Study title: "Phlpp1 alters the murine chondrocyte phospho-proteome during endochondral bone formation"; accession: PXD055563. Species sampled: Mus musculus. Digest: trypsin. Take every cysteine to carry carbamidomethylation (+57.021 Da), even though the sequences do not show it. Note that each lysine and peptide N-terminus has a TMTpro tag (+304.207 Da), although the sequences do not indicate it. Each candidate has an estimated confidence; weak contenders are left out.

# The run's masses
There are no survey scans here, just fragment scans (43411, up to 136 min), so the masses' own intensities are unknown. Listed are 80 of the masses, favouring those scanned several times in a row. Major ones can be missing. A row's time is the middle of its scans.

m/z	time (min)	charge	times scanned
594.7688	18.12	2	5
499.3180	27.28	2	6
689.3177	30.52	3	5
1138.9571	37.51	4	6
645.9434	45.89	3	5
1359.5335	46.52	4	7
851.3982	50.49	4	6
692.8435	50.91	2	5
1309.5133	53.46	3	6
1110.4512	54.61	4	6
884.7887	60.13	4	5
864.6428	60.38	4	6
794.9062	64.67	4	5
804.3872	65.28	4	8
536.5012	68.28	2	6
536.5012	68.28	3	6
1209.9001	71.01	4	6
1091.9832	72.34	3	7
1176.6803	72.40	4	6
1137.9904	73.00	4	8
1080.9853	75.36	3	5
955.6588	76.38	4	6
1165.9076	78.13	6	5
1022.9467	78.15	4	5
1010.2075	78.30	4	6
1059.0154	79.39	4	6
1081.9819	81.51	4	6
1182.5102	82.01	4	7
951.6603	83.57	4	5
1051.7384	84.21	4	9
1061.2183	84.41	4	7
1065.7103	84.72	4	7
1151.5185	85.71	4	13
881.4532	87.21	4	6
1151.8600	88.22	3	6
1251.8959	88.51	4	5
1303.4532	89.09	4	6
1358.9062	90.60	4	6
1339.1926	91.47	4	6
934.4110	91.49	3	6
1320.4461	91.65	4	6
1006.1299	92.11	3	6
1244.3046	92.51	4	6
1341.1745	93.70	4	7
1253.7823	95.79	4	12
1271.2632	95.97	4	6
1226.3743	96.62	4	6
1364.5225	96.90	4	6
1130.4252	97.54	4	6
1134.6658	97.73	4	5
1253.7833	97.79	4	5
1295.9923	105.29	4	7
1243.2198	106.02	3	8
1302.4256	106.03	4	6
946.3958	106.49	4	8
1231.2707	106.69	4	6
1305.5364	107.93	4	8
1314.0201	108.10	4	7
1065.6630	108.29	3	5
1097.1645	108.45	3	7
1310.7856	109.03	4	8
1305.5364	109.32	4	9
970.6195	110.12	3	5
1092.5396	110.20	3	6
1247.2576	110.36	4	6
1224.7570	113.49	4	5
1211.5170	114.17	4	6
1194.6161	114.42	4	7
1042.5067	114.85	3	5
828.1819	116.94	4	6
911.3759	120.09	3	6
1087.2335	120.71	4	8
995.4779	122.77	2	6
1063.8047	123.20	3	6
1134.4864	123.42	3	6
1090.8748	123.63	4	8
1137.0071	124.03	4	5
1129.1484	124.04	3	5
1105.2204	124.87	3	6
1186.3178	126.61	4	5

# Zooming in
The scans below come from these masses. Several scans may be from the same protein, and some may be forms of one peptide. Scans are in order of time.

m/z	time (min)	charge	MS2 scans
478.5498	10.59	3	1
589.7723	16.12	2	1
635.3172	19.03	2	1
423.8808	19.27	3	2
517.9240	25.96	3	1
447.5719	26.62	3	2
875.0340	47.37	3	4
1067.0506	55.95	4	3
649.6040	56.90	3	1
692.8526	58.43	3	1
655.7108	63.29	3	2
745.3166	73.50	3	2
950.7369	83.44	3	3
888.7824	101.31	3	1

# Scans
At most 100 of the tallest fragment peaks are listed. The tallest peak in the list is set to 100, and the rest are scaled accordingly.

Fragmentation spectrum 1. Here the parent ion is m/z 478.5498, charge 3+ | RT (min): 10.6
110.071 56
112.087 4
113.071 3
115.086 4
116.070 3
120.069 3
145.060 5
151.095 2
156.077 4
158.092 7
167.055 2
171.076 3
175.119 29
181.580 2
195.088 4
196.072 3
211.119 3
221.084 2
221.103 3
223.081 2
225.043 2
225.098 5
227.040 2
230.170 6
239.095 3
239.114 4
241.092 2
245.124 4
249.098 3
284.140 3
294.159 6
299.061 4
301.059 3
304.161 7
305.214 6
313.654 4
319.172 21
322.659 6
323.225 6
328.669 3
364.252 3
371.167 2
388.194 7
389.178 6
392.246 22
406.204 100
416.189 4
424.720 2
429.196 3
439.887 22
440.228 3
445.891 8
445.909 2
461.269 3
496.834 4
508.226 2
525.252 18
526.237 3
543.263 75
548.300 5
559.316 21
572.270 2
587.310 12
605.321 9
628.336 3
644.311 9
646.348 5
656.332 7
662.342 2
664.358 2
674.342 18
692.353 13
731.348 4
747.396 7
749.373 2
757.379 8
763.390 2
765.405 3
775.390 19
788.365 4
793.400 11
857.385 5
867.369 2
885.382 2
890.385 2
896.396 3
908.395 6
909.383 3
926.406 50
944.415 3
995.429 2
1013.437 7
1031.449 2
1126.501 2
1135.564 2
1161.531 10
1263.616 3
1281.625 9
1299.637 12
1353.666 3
Matches:
* SSS[Phospho]GSTHSGSR, probability 0.90
* SS[Phospho]SGSTHSGSR, probability 0.05
The fragments leave the site open.
Protein: Zinc finger Ran-binding domain-containing protein 2 (Zranb2, Q9R020)
Peak labels, assuming the first: 175.119 y(1); 319.172 y(3); 406.204 y(4); 543.263 y(5); 644.311 y(6); 322.659 y(6)++; 731.348 y(7); 788.365 y(8); 392.246 b(1); 158.092 y(1)-NH3; 245.124 y(2)-NH3; 388.194 y(4)-H2O; 389.178 y(4)-NH3; 525.252 y(5)-H2O; 526.237 y(5)-NH3; 313.654 y(6)-H2O++; 857.385 y(9)-H3PO4; 429.196 y(9)-H3PO4++; 944.415 y(10)-H3PO4; 461.269 b(2)-H2O; 548.300 b(3)-H3PO4; 605.321 b(4)-H3PO4; 692.353 b(5)-H3PO4; 793.400 b(6)-H3PO4; 364.252 a(1); 445.891 p-H3PO4+++; 145.060 int(GS); 211.119 int(TH-CO); 221.103 int(TH-H2O); 225.098 int(HS); 239.114 int(TH); 110.071 Imm-H; 112.087 Imm-R-NH3; 305.214 whole tag

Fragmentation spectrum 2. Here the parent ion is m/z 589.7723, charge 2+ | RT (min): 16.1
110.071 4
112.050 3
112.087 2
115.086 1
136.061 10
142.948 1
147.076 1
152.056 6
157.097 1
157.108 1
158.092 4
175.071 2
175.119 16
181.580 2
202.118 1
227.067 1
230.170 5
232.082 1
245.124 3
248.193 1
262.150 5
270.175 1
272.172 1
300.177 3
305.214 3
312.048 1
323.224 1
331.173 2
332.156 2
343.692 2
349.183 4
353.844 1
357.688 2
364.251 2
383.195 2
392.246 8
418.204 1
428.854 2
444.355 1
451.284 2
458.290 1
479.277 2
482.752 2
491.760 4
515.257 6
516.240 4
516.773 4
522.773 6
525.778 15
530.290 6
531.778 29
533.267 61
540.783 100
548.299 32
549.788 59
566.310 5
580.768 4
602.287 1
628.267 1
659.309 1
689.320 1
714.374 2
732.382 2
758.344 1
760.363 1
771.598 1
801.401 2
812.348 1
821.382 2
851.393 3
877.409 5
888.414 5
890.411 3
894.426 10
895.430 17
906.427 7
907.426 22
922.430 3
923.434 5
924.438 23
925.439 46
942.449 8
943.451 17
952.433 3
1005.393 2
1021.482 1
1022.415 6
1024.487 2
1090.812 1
Matches:
* SSS[Phospho]PSSSR, probability 0.99
Protein: Zinc finger Ran-binding domain-containing protein 2 (Zranb2, Q9R020) (or a close relative)
Peak labels: 175.119 y(1); 262.150 y(2); 349.183 y(3); 533.267 y(5); 392.246 b(1); 479.277 b(2); 157.108 y(1)-H2O; 158.092 y(1)-NH3; 245.124 y(2)-NH3; 331.173 y(3)-H2O; 332.156 y(3)-NH3; 418.204 y(4)-H2O; 515.257 y(5)-H2O; 516.240 y(5)-NH3; 602.287 y(6)-H3PO4; 689.320 y(7)-H3PO4; 548.299 b(3)-H3PO4; 628.267 b(3)-H2O; 732.382 b(5)-H3PO4; 812.348 b(5)-H2O; 364.251 a(1); 451.284 a(2); 540.783 p-H3PO4++; 580.768 p-H2O++; 147.076 int(SS-CO); 175.071 int(SS); 112.087 Imm-R-NH3; 305.214 whole tag

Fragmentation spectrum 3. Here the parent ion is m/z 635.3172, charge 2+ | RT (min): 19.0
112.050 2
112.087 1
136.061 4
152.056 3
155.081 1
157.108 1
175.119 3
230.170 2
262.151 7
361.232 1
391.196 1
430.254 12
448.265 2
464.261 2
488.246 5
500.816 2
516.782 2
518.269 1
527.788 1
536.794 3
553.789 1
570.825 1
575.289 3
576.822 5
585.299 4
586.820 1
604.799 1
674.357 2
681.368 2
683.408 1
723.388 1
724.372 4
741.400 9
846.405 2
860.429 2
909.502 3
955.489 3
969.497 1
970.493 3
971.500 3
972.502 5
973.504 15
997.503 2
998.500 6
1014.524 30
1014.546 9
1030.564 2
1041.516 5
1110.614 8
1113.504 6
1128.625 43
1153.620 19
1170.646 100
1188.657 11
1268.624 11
Matches:
* GS[Phospho]PRPESR, probability 0.90
Protein: Transmembrane protein 245 (Tmem245, B1AZA5)
Peak labels: 175.119 y(1); 262.151 y(2); 391.196 y(3); 488.246 y(4); 741.400 y(6); 157.108 y(1)-H2O; 723.388 y(6)-H2O; 724.372 y(6)-NH3; 112.087 Imm-R-NH3

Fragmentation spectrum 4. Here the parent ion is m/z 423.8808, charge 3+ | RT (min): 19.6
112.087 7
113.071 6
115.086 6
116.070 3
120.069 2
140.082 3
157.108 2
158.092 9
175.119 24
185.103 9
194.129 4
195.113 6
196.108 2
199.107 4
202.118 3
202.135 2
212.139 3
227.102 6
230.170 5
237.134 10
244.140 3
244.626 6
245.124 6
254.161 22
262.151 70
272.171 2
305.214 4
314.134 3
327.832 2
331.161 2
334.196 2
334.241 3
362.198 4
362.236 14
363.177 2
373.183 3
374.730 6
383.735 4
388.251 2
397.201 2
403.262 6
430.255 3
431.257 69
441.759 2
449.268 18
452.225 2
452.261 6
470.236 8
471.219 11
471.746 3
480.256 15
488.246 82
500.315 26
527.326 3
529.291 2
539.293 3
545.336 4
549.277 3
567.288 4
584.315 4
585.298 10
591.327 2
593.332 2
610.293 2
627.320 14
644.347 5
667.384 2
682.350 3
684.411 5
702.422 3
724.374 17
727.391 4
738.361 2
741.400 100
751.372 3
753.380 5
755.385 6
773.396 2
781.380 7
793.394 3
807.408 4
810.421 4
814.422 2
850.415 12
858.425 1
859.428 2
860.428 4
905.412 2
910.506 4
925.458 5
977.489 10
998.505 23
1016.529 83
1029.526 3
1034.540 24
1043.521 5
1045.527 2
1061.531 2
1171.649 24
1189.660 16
The same neutral mass as scan 3, at another charge. Recurring here: scan 3's y(1), y(2), y(4) and y(6).
Matches:
* GS[Phospho]PRPESR, probability 0.99
Protein: Transmembrane protein 245 (Tmem245, B1AZA5)
Peak labels: 175.119 y(1); 262.151 y(2); 488.246 y(4); 244.626 y(4)++; 644.347 y(5); 741.400 y(6); 362.236 b(1); 157.108 y(1)-H2O; 158.092 y(1)-NH3; 244.140 y(2)-H2O; 245.124 y(2)-NH3; 373.183 y(3)-H2O; 470.236 y(4)-H2O; 471.219 y(4)-NH3; 627.320 y(5)-NH3; 724.374 y(6)-NH3; 362.198 y(6)-H2O++; 810.421 y(7)-H3PO4; 431.257 b(2)-H3PO4; 684.411 b(4)-H3PO4; 910.506 b(6)-H3PO4; 334.241 a(1); 199.107 int(PE-CO); 227.102 int(PE); 254.161 int(PR); 314.134 int(PES); 480.256 int(PRPE); 567.288 int(PRPES); 112.087 Imm-R-NH3; 305.214 whole tag

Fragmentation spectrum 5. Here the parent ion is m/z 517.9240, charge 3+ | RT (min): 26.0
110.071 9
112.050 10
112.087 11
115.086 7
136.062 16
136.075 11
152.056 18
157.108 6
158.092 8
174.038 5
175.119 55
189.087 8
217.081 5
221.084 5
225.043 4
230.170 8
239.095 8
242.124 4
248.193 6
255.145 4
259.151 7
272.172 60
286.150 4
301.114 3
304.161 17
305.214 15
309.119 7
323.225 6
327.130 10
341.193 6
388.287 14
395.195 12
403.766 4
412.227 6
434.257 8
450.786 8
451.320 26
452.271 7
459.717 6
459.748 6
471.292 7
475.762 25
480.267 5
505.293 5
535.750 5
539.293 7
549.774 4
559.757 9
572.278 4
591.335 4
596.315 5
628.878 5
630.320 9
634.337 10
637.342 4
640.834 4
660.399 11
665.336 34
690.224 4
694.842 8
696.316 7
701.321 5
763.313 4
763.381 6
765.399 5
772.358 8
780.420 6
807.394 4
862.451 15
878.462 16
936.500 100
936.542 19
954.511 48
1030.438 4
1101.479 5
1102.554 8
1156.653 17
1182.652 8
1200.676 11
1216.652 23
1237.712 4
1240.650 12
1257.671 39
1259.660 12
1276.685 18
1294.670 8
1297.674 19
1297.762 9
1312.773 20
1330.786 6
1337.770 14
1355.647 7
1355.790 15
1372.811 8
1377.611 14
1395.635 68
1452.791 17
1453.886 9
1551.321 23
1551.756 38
Matches:
* EAEEAEREER, probability 0.90
Protein: DDRGK domain-containing protein 1 (Ddrgk1, Q80WW9)
Peak labels: 175.119 y(1); 304.161 y(2); 395.195 y(6)++; 459.717 y(7)++; 559.757 y(9)++; 434.257 b(1); 505.293 b(2); 634.337 b(3); 763.381 b(4); 157.108 y(1)-H2O; 158.092 y(1)-NH3; 286.150 y(2)-H2O; 572.278 y(4)-NH3; 701.321 y(5)-NH3; 772.358 y(6)-NH3; 1030.438 y(8)-NH3; 1101.479 y(9)-NH3; 1551.756 p; 112.087 Imm-R-NH3; 305.214 whole tag

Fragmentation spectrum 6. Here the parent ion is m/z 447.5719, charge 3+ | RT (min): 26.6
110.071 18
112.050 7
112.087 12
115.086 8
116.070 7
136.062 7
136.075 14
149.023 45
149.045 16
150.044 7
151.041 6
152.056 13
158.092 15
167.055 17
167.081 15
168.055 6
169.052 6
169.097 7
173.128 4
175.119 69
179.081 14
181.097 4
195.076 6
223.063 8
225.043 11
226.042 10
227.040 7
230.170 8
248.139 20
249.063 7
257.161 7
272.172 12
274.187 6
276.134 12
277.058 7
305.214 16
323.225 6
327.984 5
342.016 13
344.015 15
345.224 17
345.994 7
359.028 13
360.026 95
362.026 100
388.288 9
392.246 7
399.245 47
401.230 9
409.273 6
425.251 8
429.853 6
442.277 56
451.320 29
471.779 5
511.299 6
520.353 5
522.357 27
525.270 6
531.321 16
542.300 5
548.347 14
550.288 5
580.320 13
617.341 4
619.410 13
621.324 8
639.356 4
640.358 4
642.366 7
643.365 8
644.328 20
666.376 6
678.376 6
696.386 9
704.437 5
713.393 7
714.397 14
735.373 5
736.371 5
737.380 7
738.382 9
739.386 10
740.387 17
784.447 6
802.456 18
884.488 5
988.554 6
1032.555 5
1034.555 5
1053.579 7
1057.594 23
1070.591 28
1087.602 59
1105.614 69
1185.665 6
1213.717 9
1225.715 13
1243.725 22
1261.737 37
Matches:
* SRPSS[Phospho]PAVR, probability 0.95
* SRPS[Phospho]SPAVR, probability 0.05
The fragments leave the site open.
Protein: Zinc finger Ran-binding domain-containing protein 2 (Zranb2, Q9R020)
Peak labels, assuming the first: 175.119 y(1); 274.187 y(2); 345.224 y(3); 442.277 y(4); 392.246 b(1); 548.347 b(2); 158.092 y(1)-NH3; 257.161 y(2)-NH3; 425.251 y(4)-NH3; 511.299 y(5)-H3PO4; 531.321 b(2)-NH3; 401.230 b(5)-H3PO4++; 520.353 a(2); 112.087 Imm-R-NH3; 305.214 whole tag

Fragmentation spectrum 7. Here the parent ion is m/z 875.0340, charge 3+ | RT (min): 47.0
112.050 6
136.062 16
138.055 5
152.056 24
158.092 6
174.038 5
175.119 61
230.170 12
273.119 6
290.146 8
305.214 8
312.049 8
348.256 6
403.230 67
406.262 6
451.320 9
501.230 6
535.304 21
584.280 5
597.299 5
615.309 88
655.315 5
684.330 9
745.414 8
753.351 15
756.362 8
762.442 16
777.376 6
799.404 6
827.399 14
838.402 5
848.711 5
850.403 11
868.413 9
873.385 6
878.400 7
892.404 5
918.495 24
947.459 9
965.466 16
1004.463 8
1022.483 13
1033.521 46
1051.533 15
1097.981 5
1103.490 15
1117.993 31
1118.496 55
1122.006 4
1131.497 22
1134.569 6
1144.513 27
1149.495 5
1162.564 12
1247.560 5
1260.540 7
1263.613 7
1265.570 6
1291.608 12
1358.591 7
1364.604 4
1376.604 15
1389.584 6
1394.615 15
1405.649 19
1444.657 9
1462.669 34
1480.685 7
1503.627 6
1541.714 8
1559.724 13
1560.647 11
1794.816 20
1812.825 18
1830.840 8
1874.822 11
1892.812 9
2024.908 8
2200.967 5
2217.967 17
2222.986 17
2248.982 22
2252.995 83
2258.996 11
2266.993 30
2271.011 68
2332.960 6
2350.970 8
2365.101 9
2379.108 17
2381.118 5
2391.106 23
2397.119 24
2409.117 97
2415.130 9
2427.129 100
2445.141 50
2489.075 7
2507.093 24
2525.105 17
Matches:
* TEARS[Phospho]SDEENGPPSS[Phospho]PDLDR, probability 0.60
* TEARSS[Phospho]DEENGPPSS[Phospho]PDLDR, probability 0.35
The fragments leave the site open.
Protein: Proline-rich AKT1 substrate 1 (Akt1s1, Q9D1F4)
Peak labels, assuming the first: 175.119 y(1); 290.146 y(2); 403.230 y(3); 615.309 y(5); 406.262 b(1); 535.304 b(2); 762.442 b(4); 1131.497 b(7); 1260.540 b(8); 1389.584 b(9); 1503.627 b(10); 1560.647 b(11); 158.092 y(1)-NH3; 273.119 y(2)-NH3; 501.230 y(4)-NH3; 597.299 y(5)-H2O; 684.330 y(6)-H3PO4; 868.413 y(8)-H3PO4; 965.466 y(9)-H3PO4; 1022.483 y(10)-H3PO4; 1265.570 y(12)-H3PO4; 1394.615 y(13)-H3PO4; 745.414 b(4)-NH3; 918.495 b(6)-H3PO4; 1033.521 b(7)-H3PO4; 1162.564 b(8)-H3PO4; 1291.608 b(9)-H3PO4; 1405.649 b(10)-H3PO4; 1462.669 b(11)-H3PO4; 1559.724 b(12)-H3PO4; 1118.496 b(18)-H3PO4++; 305.214 whole tag

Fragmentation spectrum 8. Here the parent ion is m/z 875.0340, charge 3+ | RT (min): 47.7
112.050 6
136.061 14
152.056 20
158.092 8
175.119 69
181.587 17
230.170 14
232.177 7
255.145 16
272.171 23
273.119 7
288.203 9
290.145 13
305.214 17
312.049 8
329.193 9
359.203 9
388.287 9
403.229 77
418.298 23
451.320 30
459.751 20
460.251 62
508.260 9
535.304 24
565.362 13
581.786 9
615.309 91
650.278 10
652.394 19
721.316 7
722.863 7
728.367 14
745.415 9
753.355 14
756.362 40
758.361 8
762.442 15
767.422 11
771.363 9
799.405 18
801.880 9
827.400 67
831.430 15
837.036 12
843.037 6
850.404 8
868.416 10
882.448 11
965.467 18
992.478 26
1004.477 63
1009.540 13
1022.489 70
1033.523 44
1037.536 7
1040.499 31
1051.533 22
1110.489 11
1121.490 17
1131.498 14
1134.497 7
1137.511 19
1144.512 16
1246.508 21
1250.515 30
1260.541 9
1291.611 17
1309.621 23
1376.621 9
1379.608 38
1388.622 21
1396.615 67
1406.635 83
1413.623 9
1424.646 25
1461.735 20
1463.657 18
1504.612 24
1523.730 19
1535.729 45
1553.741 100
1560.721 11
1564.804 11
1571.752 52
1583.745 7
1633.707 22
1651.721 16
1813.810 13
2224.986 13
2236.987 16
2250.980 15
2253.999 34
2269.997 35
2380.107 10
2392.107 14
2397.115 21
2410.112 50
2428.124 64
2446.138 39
Matches:
* TEARS[Phospho]SDEENGPPSS[Phospho]PDLDR, probability 0.45
* TEARSS[Phospho]DEENGPPSS[Phospho]PDLDR, probability 0.40
* TEARS[Phospho]SDEENGPPS[Phospho]SPDLDR, probability 0.05
The fragments leave the site open.
Protein: Proline-rich AKT1 substrate 1 (Akt1s1, Q9D1F4)
Peak labels, assuming the first: 175.119 y(1); 290.145 y(2); 403.229 y(3); 615.309 y(5); 535.304 b(2); 762.442 b(4); 1131.498 b(7); 1260.541 b(8); 158.092 y(1)-NH3; 273.119 y(2)-NH3; 771.363 y(7)-H3PO4; 868.416 y(8)-H3PO4; 965.467 y(9)-H3PO4; 1022.489 y(10)-H3PO4; 745.415 b(4)-NH3; 459.751 b(6)-H3PO4++; 1033.523 b(7)-H3PO4; 581.786 b(8)-H3PO4++; 1291.611 b(9)-H3PO4; 305.214 whole tag

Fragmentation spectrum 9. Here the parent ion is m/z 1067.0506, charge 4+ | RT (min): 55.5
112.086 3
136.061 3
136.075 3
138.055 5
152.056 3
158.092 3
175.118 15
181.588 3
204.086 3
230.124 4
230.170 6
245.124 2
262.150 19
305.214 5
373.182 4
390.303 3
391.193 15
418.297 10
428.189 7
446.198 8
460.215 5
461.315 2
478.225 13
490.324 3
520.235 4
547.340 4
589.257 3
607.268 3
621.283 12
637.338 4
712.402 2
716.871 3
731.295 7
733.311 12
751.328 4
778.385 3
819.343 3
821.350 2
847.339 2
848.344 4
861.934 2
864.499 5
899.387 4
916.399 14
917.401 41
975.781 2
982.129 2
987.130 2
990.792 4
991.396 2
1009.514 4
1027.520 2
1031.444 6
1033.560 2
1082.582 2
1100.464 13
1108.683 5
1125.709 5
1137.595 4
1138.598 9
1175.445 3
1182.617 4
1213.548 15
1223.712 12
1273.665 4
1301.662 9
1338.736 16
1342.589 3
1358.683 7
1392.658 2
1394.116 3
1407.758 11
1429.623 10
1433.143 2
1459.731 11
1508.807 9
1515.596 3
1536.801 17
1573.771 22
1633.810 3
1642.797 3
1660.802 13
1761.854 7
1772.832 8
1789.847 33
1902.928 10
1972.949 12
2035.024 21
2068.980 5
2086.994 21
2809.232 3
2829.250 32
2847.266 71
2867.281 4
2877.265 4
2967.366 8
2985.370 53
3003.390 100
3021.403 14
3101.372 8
Matches: no peptide assigned

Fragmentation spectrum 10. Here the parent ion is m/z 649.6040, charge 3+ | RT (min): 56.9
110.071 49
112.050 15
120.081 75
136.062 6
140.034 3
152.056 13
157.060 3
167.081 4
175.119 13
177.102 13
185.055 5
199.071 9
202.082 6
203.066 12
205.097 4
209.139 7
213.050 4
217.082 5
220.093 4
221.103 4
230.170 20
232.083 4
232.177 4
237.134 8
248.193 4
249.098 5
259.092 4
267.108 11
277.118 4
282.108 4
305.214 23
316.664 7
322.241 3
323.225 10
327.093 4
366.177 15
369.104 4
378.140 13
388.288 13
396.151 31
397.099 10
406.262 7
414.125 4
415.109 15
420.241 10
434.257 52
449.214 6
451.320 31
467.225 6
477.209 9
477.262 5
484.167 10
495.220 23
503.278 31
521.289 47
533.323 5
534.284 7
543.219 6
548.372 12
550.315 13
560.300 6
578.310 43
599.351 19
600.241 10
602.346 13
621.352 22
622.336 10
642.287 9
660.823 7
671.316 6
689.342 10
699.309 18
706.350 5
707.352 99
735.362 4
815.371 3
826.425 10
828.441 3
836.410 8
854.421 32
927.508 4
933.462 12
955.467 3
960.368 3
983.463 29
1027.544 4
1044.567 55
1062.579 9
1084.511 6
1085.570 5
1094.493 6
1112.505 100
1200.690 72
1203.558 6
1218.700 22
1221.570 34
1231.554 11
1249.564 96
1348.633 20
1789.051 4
Matches:
* ESGEFEEHVPS[Phospho]DNS, probability 0.40
* ESEGFEEHVPS[Phospho]DNS, probability 0.35
* something else, probability 0.25
The order of two neighbouring residues is in doubt.
Peak labels, assuming the first: 220.093 y(2); 434.257 b(1); 521.289 b(2); 578.310 b(3); 707.352 b(4); 854.421 b(5); 983.463 b(6); 1112.505 b(7); 1249.564 b(8); 1348.633 b(9); 202.082 y(2)-H2O; 203.066 y(2)-NH3; 503.278 b(2)-H2O; 560.300 b(3)-H2O; 689.342 b(4)-H2O; 836.410 b(5)-H2O; 1094.493 b(7)-H2O; 1231.554 b(8)-H2O; 815.371 b(12)-H3PO4++; 406.262 a(1); 550.315 a(3); 826.425 a(5); 955.467 a(6); 1084.511 a(7); 1221.570 a(8); 209.139 int(HV-CO); 237.134 int(HV); 249.098 int(EH-H2O); 259.092 int(EE); 267.108 int(EH); 277.118 int(EF); 366.177 int(EHV); 378.140 int(EEH-H2O); 396.151 int(EEH); 495.220 int(EEHV); 543.219 int(FEEH); 110.071 Imm-H; 120.081 Imm-F; 305.214 whole tag

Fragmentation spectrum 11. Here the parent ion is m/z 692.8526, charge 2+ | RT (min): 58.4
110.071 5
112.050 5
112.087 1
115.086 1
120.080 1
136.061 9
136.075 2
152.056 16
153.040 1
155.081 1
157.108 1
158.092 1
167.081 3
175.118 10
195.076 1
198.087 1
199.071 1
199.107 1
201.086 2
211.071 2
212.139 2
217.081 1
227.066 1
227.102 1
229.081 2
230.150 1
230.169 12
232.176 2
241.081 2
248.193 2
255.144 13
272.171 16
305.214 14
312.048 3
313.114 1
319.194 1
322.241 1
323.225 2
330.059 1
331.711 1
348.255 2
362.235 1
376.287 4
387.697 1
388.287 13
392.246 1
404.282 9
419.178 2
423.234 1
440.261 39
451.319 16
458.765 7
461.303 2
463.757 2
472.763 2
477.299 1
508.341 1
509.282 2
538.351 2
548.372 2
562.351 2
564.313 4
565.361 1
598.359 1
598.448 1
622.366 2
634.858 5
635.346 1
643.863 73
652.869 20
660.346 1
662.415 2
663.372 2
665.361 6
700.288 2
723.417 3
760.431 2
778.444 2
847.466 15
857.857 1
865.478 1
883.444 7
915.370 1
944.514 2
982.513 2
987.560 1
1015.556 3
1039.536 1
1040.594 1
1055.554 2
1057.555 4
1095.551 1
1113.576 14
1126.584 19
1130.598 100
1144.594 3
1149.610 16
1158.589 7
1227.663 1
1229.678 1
Matches:
* VCTIS[Phospho]PAPR, probability 0.99
Protein: Protein CBFA2T2 (Cbfa2t2, O70374)
Peak labels: 175.118 y(1); 272.171 y(2); 440.261 y(4); 404.282 b(1); 564.313 b(2); 665.361 b(3); 778.444 b(4); 157.108 y(1)-H2O; 158.092 y(1)-NH3; 255.144 y(2)-NH3; 423.234 y(4)-NH3; 509.282 y(5)-H3PO4; 622.366 y(6)-H3PO4; 723.417 y(7)-H3PO4; 883.444 y(8)-H3PO4; 760.431 b(4)-H2O; 847.466 b(5)-H3PO4; 944.514 b(6)-H3PO4; 1015.556 b(7)-H3PO4; 376.287 a(1); 643.863 p-H3PO4++; 112.087 Imm-R-NH3; 305.214 whole tag

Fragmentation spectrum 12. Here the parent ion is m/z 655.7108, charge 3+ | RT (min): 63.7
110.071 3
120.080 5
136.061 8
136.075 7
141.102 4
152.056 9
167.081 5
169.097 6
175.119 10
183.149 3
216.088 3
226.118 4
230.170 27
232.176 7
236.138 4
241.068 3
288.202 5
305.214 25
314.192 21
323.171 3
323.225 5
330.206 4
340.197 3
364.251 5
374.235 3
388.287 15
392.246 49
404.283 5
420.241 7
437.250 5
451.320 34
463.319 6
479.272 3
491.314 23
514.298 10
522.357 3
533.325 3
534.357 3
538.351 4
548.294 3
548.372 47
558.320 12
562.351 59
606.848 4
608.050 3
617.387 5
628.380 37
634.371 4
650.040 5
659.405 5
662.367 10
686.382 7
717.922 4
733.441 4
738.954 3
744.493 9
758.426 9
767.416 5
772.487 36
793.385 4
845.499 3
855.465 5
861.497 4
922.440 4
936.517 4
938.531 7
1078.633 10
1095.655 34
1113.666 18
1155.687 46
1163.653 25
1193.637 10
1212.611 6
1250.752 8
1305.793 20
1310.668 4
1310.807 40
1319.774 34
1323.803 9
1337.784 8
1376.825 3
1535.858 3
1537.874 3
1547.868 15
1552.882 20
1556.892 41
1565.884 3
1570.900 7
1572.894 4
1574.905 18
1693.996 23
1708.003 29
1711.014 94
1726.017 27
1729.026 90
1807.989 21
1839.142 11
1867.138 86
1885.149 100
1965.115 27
Matches:
* SVAPLPPQRS[Phospho]PK, probability 0.99
Protein: Rhotekin (Rtkn, Q8C6B2)
Peak labels: 451.320 y(1); 548.372 y(2); 1193.637 y(7); 392.246 b(1); 491.314 b(2); 562.351 b(3); 659.405 b(4); 772.487 b(5); 1250.752 b(9); 617.387 y(3)-H3PO4; 1095.655 y(7)-H3PO4; 1305.793 y(9)-H3PO4; 1376.825 y(10)-H3PO4; 1319.774 b(10)-H3PO4; 364.251 a(1); 463.319 a(2); 534.357 a(3); 744.493 a(5); 650.040 p-NH3+++; 1965.115 p; 323.171 int(PPQ); 479.272 int(PPQR); 305.214 whole tag

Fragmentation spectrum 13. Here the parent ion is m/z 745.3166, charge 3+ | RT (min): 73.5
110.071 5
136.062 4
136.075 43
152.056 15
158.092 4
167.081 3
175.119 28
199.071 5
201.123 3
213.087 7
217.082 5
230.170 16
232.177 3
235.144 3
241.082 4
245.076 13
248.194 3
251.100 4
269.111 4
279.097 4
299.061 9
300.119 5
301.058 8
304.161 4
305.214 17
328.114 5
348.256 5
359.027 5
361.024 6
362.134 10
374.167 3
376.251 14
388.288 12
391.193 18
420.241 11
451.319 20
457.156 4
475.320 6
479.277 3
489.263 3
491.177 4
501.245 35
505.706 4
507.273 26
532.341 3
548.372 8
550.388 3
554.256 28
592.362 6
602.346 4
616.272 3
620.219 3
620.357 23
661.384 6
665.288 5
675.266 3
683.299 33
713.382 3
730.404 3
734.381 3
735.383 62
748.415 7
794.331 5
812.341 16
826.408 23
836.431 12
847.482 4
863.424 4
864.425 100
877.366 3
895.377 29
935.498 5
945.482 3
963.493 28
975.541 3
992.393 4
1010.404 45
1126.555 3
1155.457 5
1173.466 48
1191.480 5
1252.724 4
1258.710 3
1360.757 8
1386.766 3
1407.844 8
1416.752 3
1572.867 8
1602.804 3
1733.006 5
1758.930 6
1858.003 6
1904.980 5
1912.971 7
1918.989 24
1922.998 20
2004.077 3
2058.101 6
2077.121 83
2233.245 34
Matches:
* DSIDEVYDT[Phospho]EEYSER, probability 0.99
Protein: CD109 antigen (Cd109, Q8R422)
Peak labels: 175.119 y(1); 304.161 y(2); 391.193 y(3); 554.256 y(4); 683.299 y(5); 812.341 y(6); 420.241 b(1); 507.273 b(2); 620.357 b(3); 735.383 b(4); 864.425 b(5); 963.493 b(6); 1126.555 b(7); 158.092 y(1)-NH3; 374.167 y(3)-NH3; 665.288 y(5)-H2O; 794.331 y(6)-H2O; 895.377 y(7)-H3PO4; 1010.404 y(8)-H3PO4; 505.706 y(8)-H3PO4++; 1173.466 y(9)-H3PO4; 489.263 b(2)-H2O; 602.346 b(3)-H2O; 945.482 b(6)-H2O; 479.277 a(2); 592.362 a(3); 836.431 a(5); 935.498 a(6); 199.071 int(SE-H2O); 201.123 int(SI); 217.082 int(SE); 245.076 int(DE); 251.100 int(YS); 279.097 int(YD); 136.075 Imm-Y; 305.214 whole tag
Probable second peptide in the scan: AVGESVQKPLDYYR/3 at m/z 745.09, with 475.320 b(2); 501.245 y(3); 532.341 b(3); 616.272 y(4); 661.384 b(4); 748.415 b(5); 826.408 y(6); 847.482 b(6); 975.541 b(7); 1258.710 y(7); 1386.766 y(8); 1407.844 b(8); 1572.867 y(10); 1733.006 b(11); 1758.930 y(12); 1858.003 y(13)

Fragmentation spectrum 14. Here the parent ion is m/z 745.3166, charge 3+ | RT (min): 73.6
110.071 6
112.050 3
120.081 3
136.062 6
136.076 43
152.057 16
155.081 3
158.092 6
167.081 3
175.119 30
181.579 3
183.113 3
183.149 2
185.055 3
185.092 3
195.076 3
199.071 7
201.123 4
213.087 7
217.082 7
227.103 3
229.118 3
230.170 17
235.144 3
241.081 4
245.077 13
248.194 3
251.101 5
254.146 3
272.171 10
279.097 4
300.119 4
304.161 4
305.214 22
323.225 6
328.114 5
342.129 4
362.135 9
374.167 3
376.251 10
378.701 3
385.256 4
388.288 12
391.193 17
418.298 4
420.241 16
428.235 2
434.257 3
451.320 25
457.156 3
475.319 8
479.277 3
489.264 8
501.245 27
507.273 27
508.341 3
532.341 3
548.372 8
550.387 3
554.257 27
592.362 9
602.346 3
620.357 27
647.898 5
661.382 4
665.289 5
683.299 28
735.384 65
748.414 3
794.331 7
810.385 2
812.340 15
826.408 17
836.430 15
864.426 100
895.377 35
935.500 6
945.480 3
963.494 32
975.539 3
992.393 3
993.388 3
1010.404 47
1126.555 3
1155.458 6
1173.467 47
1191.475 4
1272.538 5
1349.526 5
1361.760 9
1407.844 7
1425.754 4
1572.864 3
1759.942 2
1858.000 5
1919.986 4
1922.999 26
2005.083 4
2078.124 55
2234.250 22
Same precursor as scan 13 and at about the same time. Recurring here: that scan's b(6), b(7), y(1), y(2), y(3), y(4), y(5) and y(6).
Matches:
* DSIDEVYDT[Phospho]EEYSER, probability 0.99
Protein: CD109 antigen (Cd109, Q8R422)
Peak labels: 175.119 y(1); 304.161 y(2); 391.193 y(3); 554.257 y(4); 683.299 y(5); 812.340 y(6); 420.241 b(1); 507.273 b(2); 620.357 b(3); 735.384 b(4); 864.426 b(5); 963.494 b(6); 1126.555 b(7); 158.092 y(1)-NH3; 374.167 y(3)-NH3; 665.289 y(5)-H2O; 794.331 y(6)-H2O; 895.377 y(7)-H3PO4; 1010.404 y(8)-H3PO4; 1173.467 y(9)-H3PO4; 1272.538 y(10)-H3PO4; 489.264 b(2)-H2O; 602.346 b(3)-H2O; 945.480 b(6)-H2O; 479.277 a(2); 592.362 a(3); 836.430 a(5); 935.500 a(6); 183.113 int(SI-H2O); 199.071 int(SE-H2O); 201.123 int(SI); 217.082 int(SE); 229.118 int(ID); 245.077 int(DE); 251.101 int(YS); 279.097 int(YD); 136.076 Imm-Y; 305.214 whole tag

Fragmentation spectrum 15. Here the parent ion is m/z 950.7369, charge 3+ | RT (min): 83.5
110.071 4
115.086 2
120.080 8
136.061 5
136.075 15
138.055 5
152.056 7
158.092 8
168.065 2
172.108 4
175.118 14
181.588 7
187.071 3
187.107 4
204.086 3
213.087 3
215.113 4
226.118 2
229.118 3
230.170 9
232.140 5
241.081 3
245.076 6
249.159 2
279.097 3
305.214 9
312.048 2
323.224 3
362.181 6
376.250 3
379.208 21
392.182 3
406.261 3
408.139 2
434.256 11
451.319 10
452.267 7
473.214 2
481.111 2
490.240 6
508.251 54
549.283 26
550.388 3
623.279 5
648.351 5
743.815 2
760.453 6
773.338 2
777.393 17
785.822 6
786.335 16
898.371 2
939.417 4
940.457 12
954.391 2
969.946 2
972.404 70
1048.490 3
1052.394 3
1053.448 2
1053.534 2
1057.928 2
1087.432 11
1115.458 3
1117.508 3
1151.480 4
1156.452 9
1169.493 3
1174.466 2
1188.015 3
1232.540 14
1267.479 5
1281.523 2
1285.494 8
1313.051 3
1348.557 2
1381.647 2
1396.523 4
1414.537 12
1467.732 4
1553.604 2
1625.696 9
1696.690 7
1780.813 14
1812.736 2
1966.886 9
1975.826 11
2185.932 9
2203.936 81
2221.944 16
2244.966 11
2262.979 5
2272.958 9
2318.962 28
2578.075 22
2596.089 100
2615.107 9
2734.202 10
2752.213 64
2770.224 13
Matches:
* EN[Deamidated]VEY[Phospho]IEREESDGEYDEFGR, probability 0.90
Protein: Zinc finger Ran-binding domain-containing protein 2 (Zranb2, Q9R020)
Peak labels: 175.118 y(1); 232.140 y(2); 379.208 y(3); 508.251 y(4); 623.279 y(5); 786.335 y(6); 972.404 y(8); 1087.432 y(9); 1174.466 y(10); 434.256 b(1); 549.283 b(2); 648.351 b(3); 777.393 b(4); 158.092 y(1)-NH3; 215.113 y(2)-NH3; 362.181 y(3)-NH3; 490.240 y(4)-H2O; 954.391 y(8)-H2O; 1156.452 y(10)-H2O; 1285.494 y(11)-H2O; 1414.537 y(12)-H2O; 785.822 y(13)-H2O++; 406.261 a(1); 408.139 int(EYD); 120.080 Imm-F; 136.075 Imm-Y; 305.214 whole tag

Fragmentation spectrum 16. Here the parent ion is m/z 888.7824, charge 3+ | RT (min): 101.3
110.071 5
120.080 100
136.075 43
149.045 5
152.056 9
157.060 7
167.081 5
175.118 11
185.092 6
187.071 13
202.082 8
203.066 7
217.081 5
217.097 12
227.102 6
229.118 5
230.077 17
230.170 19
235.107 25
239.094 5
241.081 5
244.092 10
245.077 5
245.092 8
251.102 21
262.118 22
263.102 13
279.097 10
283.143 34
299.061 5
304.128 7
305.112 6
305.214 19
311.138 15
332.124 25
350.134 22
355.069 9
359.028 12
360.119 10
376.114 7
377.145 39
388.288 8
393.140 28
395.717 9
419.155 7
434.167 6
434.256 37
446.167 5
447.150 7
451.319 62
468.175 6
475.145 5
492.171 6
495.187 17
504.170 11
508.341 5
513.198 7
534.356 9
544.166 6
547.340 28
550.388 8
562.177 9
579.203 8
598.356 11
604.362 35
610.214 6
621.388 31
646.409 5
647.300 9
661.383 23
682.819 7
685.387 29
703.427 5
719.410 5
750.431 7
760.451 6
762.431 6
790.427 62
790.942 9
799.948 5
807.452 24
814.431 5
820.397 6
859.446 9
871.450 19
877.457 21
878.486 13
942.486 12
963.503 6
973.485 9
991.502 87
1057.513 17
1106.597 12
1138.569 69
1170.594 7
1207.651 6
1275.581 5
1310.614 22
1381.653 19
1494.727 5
Matches:
* ELGGESNFGDALLDAGESM[Oxidation]K, probability 0.99
Protein: Endophilin-A2 (Sh3gl1, Q62419)
Peak labels: 451.319 y(1); 598.356 y(2); 685.387 y(3); 814.431 y(4); 871.450 y(5); 942.486 y(6); 1057.513 y(7); 1170.594 y(8); 434.256 b(1); 547.340 b(2); 604.362 b(3); 661.383 b(4); 790.427 b(5); 877.457 b(6); 991.502 b(7); 1138.569 b(8); 1310.614 b(10); 1381.653 b(11); 1494.727 b(12); 534.356 y(2)-CH4SO; 621.388 y(3)-CH4SO; 750.431 y(4)-CH4SO; 807.452 y(5)-CH4SO; 878.486 y(6)-CH4SO; 1106.597 y(8)-CH4SO; 859.446 b(6)-H2O; 973.485 b(7)-H2O; 762.431 a(5); 963.503 a(7); 187.071 int(GE); 202.082 int(SN); 217.081 int(ES); 229.118 int(LD); 244.092 int(GGE); 262.118 int(NF); 434.167 int(NFGD); 120.080 Imm-F; 305.214 whole tag

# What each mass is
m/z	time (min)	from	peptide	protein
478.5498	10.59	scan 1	SSS[Phospho]GSTHSGSR (site uncertain)	Zranb2
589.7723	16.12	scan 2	SSS[Phospho]PSSSR	Zranb2 (or a close relative)
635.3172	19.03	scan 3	GS[Phospho]PRPESR	Tmem245
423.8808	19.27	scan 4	GS[Phospho]PRPESR	Tmem245
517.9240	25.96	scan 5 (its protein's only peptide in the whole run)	EAEEAEREER	Ddrgk1 (rests on one peptide)
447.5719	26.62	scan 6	SRPSS[Phospho]PAVR (site uncertain)	Zranb2
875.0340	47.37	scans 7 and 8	TEARS[Phospho]SDEENGPPSS[Phospho]PDLDR (site uncertain)	Akt1s1
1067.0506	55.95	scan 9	unknown	-
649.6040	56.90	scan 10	ESGEFEEHVPS[Phospho]DNS (only a guess)	-
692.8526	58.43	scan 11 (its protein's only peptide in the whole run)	VCTIS[Phospho]PAPR	Cbfa2t2 (rests on one peptide)
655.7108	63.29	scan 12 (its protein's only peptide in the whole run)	SVAPLPPQRS[Phospho]PK	Rtkn (rests on one peptide)
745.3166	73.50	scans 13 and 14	DSIDEVYDT[Phospho]EEYSER	Cd109
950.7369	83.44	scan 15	EN[Deamidated]VEY[Phospho]IEREESDGEYDEFGR	Zranb2
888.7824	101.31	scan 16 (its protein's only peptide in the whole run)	ELGGESNFGDALLDAGESM[Oxidation]K	Sh3gl1 (rests on one peptide)

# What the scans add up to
- Scans 1, 2, 6 and 15: 4 peptides of Zinc finger Ran-binding domain-containing protein 2 (Zranb2, Q9R020). These scans cover residues 110-129, 217-224, 290-298 and 314-324 of its 330 residues. 1 of the peptides could also come from a close relative.